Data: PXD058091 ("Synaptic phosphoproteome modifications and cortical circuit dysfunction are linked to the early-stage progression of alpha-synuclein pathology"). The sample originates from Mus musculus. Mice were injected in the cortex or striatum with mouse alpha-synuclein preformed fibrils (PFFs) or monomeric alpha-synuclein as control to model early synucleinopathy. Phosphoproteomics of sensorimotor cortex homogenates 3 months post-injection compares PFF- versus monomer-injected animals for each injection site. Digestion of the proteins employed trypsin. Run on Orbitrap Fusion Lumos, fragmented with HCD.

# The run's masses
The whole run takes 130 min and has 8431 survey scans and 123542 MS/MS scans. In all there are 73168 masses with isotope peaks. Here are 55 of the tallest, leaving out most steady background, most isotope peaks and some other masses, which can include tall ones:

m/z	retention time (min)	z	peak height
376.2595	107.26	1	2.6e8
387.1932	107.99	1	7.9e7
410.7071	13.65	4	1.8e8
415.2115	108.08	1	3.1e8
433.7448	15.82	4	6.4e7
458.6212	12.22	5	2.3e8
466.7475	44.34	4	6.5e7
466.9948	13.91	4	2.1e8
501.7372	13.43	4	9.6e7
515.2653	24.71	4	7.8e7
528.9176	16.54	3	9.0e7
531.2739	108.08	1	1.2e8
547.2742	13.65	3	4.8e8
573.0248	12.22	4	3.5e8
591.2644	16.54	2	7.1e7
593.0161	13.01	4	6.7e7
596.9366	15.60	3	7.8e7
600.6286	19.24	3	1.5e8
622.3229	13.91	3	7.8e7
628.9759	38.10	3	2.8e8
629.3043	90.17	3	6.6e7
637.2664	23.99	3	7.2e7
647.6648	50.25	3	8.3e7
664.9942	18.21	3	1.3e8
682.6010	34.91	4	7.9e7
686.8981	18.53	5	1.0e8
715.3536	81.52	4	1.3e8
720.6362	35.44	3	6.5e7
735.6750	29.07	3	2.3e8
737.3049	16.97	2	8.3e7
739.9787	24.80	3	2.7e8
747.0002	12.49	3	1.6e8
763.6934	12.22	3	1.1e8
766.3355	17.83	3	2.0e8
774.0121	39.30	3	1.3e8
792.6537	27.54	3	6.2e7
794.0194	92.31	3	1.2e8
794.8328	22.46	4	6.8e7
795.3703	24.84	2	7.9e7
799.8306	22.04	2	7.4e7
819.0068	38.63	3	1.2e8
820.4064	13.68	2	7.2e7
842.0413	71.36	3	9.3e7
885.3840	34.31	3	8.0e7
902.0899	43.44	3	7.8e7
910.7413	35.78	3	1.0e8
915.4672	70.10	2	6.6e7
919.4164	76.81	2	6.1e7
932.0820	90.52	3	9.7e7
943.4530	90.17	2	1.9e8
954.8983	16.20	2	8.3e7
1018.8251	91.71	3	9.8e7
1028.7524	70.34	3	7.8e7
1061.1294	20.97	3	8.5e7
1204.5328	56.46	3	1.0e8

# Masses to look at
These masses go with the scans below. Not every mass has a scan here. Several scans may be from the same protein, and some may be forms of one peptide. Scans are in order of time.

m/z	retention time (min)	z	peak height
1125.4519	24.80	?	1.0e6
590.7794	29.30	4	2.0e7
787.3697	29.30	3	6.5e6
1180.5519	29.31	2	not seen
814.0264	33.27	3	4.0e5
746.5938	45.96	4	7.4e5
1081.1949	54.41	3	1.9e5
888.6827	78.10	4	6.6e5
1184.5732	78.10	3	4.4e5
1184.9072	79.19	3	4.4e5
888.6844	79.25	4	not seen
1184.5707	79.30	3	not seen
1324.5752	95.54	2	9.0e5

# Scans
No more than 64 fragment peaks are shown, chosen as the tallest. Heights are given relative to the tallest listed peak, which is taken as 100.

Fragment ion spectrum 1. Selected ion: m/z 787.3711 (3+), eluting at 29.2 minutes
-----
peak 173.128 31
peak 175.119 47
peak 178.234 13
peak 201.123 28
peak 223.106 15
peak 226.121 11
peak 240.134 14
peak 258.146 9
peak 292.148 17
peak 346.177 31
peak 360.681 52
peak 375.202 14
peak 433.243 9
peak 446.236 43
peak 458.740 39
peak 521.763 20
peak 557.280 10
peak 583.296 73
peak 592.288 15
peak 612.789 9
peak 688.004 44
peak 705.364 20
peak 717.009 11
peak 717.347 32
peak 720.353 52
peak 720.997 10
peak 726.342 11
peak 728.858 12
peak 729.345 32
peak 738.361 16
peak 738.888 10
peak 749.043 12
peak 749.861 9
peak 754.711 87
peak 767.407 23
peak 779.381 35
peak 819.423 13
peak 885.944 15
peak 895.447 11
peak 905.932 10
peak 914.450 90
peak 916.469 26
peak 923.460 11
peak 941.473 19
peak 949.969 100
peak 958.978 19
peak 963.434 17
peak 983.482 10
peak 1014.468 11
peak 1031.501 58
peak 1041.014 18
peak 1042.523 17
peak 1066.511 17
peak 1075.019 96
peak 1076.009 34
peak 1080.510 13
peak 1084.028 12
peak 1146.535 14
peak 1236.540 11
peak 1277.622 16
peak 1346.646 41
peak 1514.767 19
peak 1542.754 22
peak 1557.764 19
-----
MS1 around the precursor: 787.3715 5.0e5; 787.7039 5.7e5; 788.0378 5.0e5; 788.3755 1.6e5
Peptide candidates:
1) LSYAGGRPPSYAGS[+79.9663]PVHHAAER | 0.99
Assigned peaks: 173.128: a2, 175.119: y1, 201.123: b2, 292.148: y5²⁺, 346.177: b3-H2O, 360.681: y6²⁺, 375.202: y3, 446.236: y4, 458.740: y8²⁺, 521.763: y10-H3PO4²⁺, 557.280: y11-H3PO4²⁺, 583.296: y5, 705.364: b7, 720.353: y6, 754.711: p-H3PO4³⁺, 779.381: y15-H3PO4²⁺, 819.423: y7, 885.944: y17-H3PO4²⁺, 914.450: y18-H3PO4²⁺, 916.469: y8, 949.969: y19-H3PO4²⁺, 963.434: y18²⁺, 1031.501: y20-H3PO4²⁺, 1042.523: y10-H3PO4, 1075.019: y21-H3PO4²⁺, 1080.510: y20²⁺, 1277.622: b13, 1346.646: b14-H3PO4, 1542.754: b16-H3PO4, 1557.764: y15-H3PO4

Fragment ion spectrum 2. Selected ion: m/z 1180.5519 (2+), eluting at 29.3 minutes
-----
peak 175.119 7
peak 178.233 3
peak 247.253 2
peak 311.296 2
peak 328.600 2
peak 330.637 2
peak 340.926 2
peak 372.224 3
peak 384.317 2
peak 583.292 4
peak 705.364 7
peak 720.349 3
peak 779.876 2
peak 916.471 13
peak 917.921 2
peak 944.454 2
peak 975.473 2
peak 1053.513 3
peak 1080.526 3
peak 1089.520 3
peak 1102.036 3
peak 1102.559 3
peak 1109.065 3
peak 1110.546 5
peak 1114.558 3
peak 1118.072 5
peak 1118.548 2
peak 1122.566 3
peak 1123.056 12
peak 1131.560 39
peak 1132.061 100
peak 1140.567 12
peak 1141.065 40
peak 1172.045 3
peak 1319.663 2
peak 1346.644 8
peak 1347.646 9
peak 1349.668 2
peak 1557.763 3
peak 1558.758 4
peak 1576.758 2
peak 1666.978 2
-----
The same neutral mass as scan 1, in a different charge state and at about the same time. Recurring here: that scan's b7, y1, y5, y6 and y8.
Peptide candidates:
1) LSYAGGRPPSYAGS[+79.9663]PVHHAAER | 0.75
2) LSYAGGRPPS[+79.9663]YAGSPVHHAAER | 0.10
Same sequence; the site is what is uncertain.
Assigned peaks (top candidate): 175.119: y1, 583.292: y5, 705.364: b7, 720.349: y6, 916.471: y8, 944.454: b19-H3PO4²⁺, 1131.560: p-H3PO4²⁺, 1132.061: p-H3PO4²⁺ M+1, 1346.644: b14-H3PO4, 1347.646: b14-H3PO4 M+1

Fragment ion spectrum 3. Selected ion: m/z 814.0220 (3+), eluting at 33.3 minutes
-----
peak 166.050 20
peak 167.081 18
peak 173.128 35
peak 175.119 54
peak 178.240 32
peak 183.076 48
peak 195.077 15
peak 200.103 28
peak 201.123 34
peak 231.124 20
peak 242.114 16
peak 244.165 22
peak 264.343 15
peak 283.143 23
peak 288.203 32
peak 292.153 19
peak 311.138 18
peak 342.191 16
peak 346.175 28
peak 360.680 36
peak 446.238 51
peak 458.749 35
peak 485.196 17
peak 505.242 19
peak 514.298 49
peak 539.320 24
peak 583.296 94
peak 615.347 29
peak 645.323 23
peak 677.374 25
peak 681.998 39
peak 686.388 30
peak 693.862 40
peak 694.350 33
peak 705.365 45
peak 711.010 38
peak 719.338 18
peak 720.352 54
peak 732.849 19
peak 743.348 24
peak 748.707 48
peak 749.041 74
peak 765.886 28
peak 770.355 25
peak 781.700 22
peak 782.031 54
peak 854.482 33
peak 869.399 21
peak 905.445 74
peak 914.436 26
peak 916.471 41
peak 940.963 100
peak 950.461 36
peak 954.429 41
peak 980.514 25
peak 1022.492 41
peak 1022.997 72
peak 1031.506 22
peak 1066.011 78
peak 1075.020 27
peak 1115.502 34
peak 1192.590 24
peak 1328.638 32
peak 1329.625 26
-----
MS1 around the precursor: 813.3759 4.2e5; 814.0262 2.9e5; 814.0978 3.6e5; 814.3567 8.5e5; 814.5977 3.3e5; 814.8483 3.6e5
Peptide candidates:
1) LSYAGGRPPSY[+79.9663]AGS[+79.9663]PVHHAAER | 0.40
2) LSYAGGRPPS[+79.9663]YAGS[+79.9663]PVHHAAER | 0.35
3) LSYAGGRPPS[+79.9663]Y[+79.9663]AGSPVHHAAER | 0.10
Same sequence; the site is what is uncertain.
Assigned peaks (top candidate): 173.128: a2, 175.119: y1, 201.123: b2, 283.143: y5-H2O²⁺, 292.153: y5²⁺, 342.191: int. AGGR, 346.175: b3-H2O, 360.680: y6²⁺, 446.238: y4, 458.749: y8²⁺, 583.296: y5, 677.374: a7, 705.365: b7, 720.352: y6, 916.471: y8, 954.429: y18-H3PO4²⁺

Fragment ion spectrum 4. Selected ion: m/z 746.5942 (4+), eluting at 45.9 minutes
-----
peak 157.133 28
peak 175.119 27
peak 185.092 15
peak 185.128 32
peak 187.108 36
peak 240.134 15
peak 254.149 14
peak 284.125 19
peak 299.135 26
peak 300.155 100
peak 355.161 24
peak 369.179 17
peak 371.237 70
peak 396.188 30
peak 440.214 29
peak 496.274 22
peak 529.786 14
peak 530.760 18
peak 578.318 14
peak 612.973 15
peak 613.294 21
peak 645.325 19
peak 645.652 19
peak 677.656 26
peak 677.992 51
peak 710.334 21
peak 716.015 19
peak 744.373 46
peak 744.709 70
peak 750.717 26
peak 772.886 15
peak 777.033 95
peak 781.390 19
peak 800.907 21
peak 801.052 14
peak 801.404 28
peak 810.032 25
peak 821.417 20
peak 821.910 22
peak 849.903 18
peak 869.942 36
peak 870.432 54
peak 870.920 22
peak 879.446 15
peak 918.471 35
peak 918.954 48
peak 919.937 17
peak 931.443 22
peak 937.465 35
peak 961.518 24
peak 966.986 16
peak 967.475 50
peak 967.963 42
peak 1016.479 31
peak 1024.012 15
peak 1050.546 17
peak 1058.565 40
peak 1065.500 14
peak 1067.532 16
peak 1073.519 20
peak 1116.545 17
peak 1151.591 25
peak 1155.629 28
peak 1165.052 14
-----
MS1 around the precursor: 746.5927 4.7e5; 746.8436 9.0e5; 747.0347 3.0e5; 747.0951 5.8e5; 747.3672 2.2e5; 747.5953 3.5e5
Peptide candidates:
1) LADVSAPS[+79.9663]GGPPPPHSPYSGPPSRGS[+79.9663]PVR | 0.20
2) LADVSAPSGGPPPPHS[+79.9663]PYSGPPSRGS[+79.9663]PVR | 0.10
3) LADVS[+79.9663]APSGGPPPPHSPYSGPPSRGS[+79.9663]PVR | 0.05
4) LADVSAPS[+79.9663]GGPPPPHSPYSGPPS[+79.9663]RGSPVR | 0.05
Same sequence; the site is what is uncertain.
Assigned peaks (top candidate): 157.133: a2, 175.119: y1, 185.128: b2, 300.155: b3, 371.237: y3, 496.274: y10-H3PO4²⁺, 710.334: y13-NH3²⁺, 967.475: y18-H2O²⁺, 967.963: y18-NH3²⁺, 1016.479: y19-NH3²⁺, 1165.052: y23-H3PO4²⁺

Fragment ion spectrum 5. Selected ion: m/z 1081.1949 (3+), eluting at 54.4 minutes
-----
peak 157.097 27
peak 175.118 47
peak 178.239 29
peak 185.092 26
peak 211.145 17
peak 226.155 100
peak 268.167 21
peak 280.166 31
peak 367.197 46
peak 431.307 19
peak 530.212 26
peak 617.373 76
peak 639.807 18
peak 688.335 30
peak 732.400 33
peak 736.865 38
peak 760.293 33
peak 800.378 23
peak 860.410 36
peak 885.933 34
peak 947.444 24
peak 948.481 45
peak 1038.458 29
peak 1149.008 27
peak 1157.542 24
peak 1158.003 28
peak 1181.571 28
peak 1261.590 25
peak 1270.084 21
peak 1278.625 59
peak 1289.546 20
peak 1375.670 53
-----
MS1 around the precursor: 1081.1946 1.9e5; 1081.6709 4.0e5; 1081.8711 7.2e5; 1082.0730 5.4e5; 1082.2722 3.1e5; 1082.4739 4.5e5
Peptide candidates:
1) LPPSS[+79.9663]PQKLADVSAPSGGPPPPHSPYSGPPSR | 0.60
2) LPPS[+79.9663]SPQKLADVSAPSGGPPPPHSPYSGPPSR | 0.15
3) LPPSSPQKLADVS[+79.9663]APSGGPPPPHSPYSGPPSR | 0.10
Same sequence; the site is what is uncertain.
Assigned peaks (top candidate): 175.118: y1, 211.145: b2, 639.807: y12²⁺, 688.335: y13²⁺, 736.865: y14²⁺, 860.410: y8, 885.933: y18²⁺, 947.444: y9, 1181.571: y11, 1261.590: y12-NH3, 1278.625: y12, 1375.670: y13

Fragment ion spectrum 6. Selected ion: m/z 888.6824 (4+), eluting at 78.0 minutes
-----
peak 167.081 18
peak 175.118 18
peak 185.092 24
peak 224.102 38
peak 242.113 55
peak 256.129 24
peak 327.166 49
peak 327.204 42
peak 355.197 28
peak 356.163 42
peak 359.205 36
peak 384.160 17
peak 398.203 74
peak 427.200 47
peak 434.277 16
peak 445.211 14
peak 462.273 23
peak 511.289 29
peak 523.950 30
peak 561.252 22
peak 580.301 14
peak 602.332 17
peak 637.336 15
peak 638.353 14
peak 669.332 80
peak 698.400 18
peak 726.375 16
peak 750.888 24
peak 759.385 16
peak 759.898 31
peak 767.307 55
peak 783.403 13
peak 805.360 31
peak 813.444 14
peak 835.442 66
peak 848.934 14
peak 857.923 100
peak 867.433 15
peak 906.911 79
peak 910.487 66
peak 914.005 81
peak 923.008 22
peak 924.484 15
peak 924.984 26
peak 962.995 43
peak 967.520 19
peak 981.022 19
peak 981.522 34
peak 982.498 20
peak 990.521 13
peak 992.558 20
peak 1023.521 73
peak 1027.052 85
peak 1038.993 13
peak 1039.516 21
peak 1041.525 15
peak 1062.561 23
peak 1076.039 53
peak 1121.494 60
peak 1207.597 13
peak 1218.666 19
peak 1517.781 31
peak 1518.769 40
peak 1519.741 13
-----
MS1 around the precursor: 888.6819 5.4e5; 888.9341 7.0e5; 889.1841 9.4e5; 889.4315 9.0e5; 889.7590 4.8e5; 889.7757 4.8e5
Peptide candidates:
1) RLNNLSPASHLASSS[+79.9663]PPPGLPSGLPSGLPSGS[+79.9663]PSR | 0.20
2) RLNNLSPASHLAS[+79.9663]SSPPPGLPSGLPSGLPSGS[+79.9663]PSR | 0.10
3) RLNNLSPASHLASS[+79.9663]SPPPGLPSGLPSGLPSGS[+79.9663]PSR | 0.10
4) RLNNLSPASHLASSSPPPGLPS[+79.9663]GLPSGLPSGS[+79.9663]PSR | 0.05
Same sequence; the site is what is uncertain.
Assigned peaks (top candidate): 175.118: y1, 224.102: int. PSG-H2O, 242.113: int. PSG, 256.129: int. SPA, 355.197: int. GLPS, 359.205: y3, 384.160: y7²⁺, 462.273: int. PPPGL, 561.252: y11²⁺, 602.332: b11²⁺, 669.332: y7-H3PO4, 698.400: b6, 759.385: b15-H3PO4²⁺, 767.307: y7, 1023.521: y11-H3PO4, 1121.494: y11, 1207.597: b24-NH3²⁺, 1517.781: b15-H3PO4

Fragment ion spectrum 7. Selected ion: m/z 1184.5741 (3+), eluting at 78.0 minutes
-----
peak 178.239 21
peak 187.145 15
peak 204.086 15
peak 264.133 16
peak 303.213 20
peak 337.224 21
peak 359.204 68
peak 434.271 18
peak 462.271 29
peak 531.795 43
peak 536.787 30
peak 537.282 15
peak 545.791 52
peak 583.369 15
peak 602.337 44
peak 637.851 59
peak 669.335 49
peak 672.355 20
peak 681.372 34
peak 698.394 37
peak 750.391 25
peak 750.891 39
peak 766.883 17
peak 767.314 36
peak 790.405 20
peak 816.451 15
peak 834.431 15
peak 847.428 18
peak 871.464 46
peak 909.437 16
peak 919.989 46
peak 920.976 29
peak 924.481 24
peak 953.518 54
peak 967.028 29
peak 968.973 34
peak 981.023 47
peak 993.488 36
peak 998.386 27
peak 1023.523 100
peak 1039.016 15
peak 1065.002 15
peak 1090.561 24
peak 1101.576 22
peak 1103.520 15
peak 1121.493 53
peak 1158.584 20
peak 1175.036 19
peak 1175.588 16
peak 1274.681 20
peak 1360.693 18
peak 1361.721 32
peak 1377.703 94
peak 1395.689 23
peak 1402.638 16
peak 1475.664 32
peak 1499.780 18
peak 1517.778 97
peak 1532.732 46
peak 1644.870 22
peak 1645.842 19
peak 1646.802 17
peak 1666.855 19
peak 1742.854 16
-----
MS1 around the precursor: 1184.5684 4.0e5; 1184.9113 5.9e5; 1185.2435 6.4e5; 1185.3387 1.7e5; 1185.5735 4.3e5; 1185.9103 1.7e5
Peptide candidates:
1) RLNNLSPASHLASSS[+79.9663]PPPGLPSGLPSGLPSGS[+79.9663]PSR | 0.65
2) RLNNLSPASHLASS[+79.9663]SPPPGLPSGLPSGLPSGS[+79.9663]PSR | 0.10
3) RLNNLSPASHLAS[+79.9663]SSPPPGLPSGLPSGLPSGS[+79.9663]PSR | 0.10
Same sequence; the site is what is uncertain.
Assigned peaks (top candidate): 359.204: y3, 462.271: int. PPPGL, 536.787: b10-H2O²⁺, 537.282: b10-NH3²⁺, 545.791: b10²⁺, 602.337: b11²⁺, 637.851: b12²⁺, 669.335: y7-H3PO4, 672.355: b13-H2O²⁺, 681.372: b13²⁺, 698.394: b6, 767.314: y7, 871.464: y19-H3PO4²⁺, 919.989: y20-H3PO4²⁺, 953.518: b9, 968.973: y20²⁺, 1023.523: y11-H3PO4, 1039.016: b20²⁺, 1090.561: b10, 1121.493: y11, 1175.036: y24²⁺, 1274.681: b12, 1361.721: b13, 1377.703: y15-H3PO4, 1475.664: y15, 1517.778: b15-H3PO4, 1644.870: y18-H3PO4, 1742.854: y18

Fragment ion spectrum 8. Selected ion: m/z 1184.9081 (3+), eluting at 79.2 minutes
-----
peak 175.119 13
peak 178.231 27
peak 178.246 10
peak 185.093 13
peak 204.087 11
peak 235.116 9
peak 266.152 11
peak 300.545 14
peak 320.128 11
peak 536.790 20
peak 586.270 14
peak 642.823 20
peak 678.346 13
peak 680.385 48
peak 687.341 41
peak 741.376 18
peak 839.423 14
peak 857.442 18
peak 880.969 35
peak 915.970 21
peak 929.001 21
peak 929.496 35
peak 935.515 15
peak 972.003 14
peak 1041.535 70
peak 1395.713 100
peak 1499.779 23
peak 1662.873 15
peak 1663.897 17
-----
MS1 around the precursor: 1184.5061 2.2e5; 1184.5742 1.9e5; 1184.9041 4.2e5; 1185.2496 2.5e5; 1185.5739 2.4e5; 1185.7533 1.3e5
Peptide candidates:
1) RLNNLS[+79.9663]PASHLASSS[+79.9663]PPPGLPSGLPSGLPSGSPSR selected as M+1 | 0.60
2) RLNNLS[+79.9663]PASHLAS[+79.9663]SSPPPGLPSGLPSGLPSGSPSR selected as M+1 | 0.15
3) RLNNLS[+79.9663]PASHLASS[+79.9663]SPPPGLPSGLPSGLPSGSPSR selected as M+1 | 0.10
Same sequence; the site is what is uncertain.
Assigned peaks (top candidate): 175.119: y1, 185.093: int. PS, 536.790: b10-H3PO4²⁺, 680.385: b6-H3PO4, 687.341: y7, 839.423: y9-H2O, 857.442: y9, 929.001: y20²⁺, 929.496: y20²⁺ M+1, 935.515: b9-H3PO4, 1041.535: y11, 1395.713: y15, 1662.873: y18

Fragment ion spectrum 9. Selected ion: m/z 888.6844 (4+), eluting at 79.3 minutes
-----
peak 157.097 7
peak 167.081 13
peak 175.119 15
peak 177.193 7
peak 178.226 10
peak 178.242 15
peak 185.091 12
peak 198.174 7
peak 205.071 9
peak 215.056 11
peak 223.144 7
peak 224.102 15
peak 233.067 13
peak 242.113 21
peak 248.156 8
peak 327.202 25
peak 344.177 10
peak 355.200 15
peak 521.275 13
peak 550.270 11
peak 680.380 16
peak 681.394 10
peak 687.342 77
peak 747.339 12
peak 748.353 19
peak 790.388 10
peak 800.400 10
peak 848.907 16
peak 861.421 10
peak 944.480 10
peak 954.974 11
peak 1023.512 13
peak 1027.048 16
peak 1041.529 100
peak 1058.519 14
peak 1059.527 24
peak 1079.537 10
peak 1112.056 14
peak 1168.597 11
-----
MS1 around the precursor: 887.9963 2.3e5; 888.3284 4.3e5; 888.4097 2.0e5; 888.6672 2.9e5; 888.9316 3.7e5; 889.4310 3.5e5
Peptide candidates:
1) RLNNLS[+79.9663]PASHLASSS[+79.9663]PPPGLPSGLPSGLPSGSPSR | 0.25
2) RLNNLS[+79.9663]PASHLASSSPPPGLPS[+79.9663]GLPSGLPSGSPSR | 0.05
3) RLNNLS[+79.9663]PASHLASS[+79.9663]SPPPGLPSGLPSGLPSGSPSR | 0.05
4) RLNNLS[+79.9663]PAS[+79.9663]HLASSSPPPGLPSGLPSGLPSGSPSR | 0.05
Same sequence; the site is what is uncertain.
Assigned peaks (top candidate): 175.119: y1, 224.102: int. PSG-H2O, 242.113: int. PSG, 344.177: y7²⁺, 355.200: int. GLPS, 521.275: y11²⁺, 680.380: b6-H3PO4, 687.342: y7, 944.480: y10, 1023.512: y11-H2O, 1041.529: y11

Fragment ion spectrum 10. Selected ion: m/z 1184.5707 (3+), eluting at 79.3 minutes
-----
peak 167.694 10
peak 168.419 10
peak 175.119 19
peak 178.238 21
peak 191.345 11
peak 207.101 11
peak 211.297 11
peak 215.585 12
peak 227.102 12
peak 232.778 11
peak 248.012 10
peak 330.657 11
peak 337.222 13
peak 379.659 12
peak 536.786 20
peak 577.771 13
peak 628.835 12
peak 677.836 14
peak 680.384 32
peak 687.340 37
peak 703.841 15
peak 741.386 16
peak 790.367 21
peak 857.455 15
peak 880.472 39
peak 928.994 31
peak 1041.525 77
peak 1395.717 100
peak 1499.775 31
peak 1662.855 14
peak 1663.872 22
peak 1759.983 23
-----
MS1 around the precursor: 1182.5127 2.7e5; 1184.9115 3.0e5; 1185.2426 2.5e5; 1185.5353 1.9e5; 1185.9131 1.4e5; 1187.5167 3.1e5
Peptide candidates:
1) RLNNLS[+79.9663]PASHLASSS[+79.9663]PPPGLPSGLPSGLPSGSPSR | 0.65
2) RLNNLS[+79.9663]PASHLASS[+79.9663]SPPPGLPSGLPSGLPSGSPSR | 0.05
3) RLNNLSPAS[+79.9663]HLASSS[+79.9663]PPPGLPSGLPSGLPSGSPSR | 0.05
4) RLNNLS[+79.9663]PASHLAS[+79.9663]SSPPPGLPSGLPSGLPSGSPSR | 0.05
Same sequence; the site is what is uncertain.
Assigned peaks (top candidate): 175.119: y1, 536.786: b10-H3PO4²⁺, 628.835: b12-H3PO4²⁺, 677.836: b12²⁺, 680.384: b6-H3PO4, 687.340: y7, 857.455: y9, 880.472: y19²⁺, 928.994: y20²⁺, 1041.525: y11, 1395.717: y15, 1662.855: y18, 1663.872: y18 M+1

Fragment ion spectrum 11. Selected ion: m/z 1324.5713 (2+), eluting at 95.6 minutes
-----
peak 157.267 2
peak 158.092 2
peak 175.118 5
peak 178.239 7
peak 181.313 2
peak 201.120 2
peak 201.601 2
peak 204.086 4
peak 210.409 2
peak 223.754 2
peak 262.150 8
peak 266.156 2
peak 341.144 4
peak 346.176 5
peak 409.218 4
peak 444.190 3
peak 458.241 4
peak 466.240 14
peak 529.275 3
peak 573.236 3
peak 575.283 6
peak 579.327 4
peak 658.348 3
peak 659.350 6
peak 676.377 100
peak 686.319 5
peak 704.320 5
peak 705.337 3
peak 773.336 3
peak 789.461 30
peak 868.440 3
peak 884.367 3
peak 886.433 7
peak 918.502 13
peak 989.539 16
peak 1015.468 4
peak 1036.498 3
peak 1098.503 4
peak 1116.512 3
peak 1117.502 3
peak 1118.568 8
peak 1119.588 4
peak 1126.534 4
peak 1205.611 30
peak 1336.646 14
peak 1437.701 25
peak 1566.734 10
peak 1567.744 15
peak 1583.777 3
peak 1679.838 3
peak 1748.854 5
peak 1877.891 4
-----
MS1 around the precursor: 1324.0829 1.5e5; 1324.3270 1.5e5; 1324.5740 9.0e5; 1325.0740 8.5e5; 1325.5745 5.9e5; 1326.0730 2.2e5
Peptide candidates:
1) LSYAS[+79.9663]AES[+79.9663]LETMSEAELPLGFSR | 0.60
2) LS[+79.9663]YASAES[+79.9663]LETMSEAELPLGFSR | 0.40
Same sequence; the site is what is uncertain.
Assigned peaks (top candidate): 158.092: y1-NH3, 175.118: y1, 262.150: y2, 346.176: b3-H2O, 409.218: y3, 466.240: y4, 575.283: b6-H3PO4, 579.327: y5, 659.350: y6-NH3, 676.377: y6, 704.320: b7-H3PO4, 789.461: y7, 918.502: y8, 989.539: y9, 1205.611: y11, 1336.646: y12, 1437.701: y13, 1566.734: y14, 1567.744: y14 M+1, 1679.838: y15, 1748.854: y16-H3PO4, 1877.891: y17-H3PO4

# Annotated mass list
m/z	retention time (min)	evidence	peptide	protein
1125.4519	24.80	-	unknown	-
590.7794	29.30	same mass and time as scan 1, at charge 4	LSYAGGRPPSYAGS[+79.9663]PVHHAAER	Srcin1
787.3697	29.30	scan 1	LSYAGGRPPSYAGS[+79.9663]PVHHAAER	Srcin1
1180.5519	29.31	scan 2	LSYAGGRPPSYAGS[+79.9663]PVHHAAER (site uncertain)	Srcin1
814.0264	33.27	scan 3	LSYAGGRPPSY[+79.9663]AGS[+79.9663]PVHHAAER (site uncertain)	Srcin1
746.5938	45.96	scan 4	LADVSAPS[+79.9663]GGPPPPHSPYSGPPSRGS[+79.9663]PVR (only a guess)	Srcin1, if the peptide is right
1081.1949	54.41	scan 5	LPPSS[+79.9663]PQKLADVSAPSGGPPPPHSPYSGPPSR (site uncertain)	Srcin1
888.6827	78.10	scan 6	RLNNLSPASHLASSS[+79.9663]PPPGLPSGLPSGLPSGS[+79.9663]PSR (only a guess)	Srcin1, if the peptide is right
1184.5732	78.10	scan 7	RLNNLSPASHLASSS[+79.9663]PPPGLPSGLPSGLPSGS[+79.9663]PSR (site uncertain)	Srcin1
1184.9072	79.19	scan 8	RLNNLS[+79.9663]PASHLASSS[+79.9663]PPPGLPSGLPSGLPSGSPSR selected as M+1 (site uncertain)	Srcin1
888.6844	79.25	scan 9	RLNNLS[+79.9663]PASHLASSS[+79.9663]PPPGLPSGLPSGLPSGSPSR (only a guess)	Srcin1, if the peptide is right
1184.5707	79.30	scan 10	RLNNLS[+79.9663]PASHLASSS[+79.9663]PPPGLPSGLPSGLPSGSPSR (site uncertain)	Srcin1
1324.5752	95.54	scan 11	LSYAS[+79.9663]AES[+79.9663]LETMSEAELPLGFSR (site uncertain)	Srcin1

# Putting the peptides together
- Scans 1, 2, 3, 5, 7, 8, 10 and 11: 4 peptides of SRC kinase signaling inhibitor 1 (Srcin1, Q9QWI6). These scans cover residues 204-226, 361-395, 398-419 and 536-567 of its 1250 residues. Scans 4, 6 and 9 may belong here too.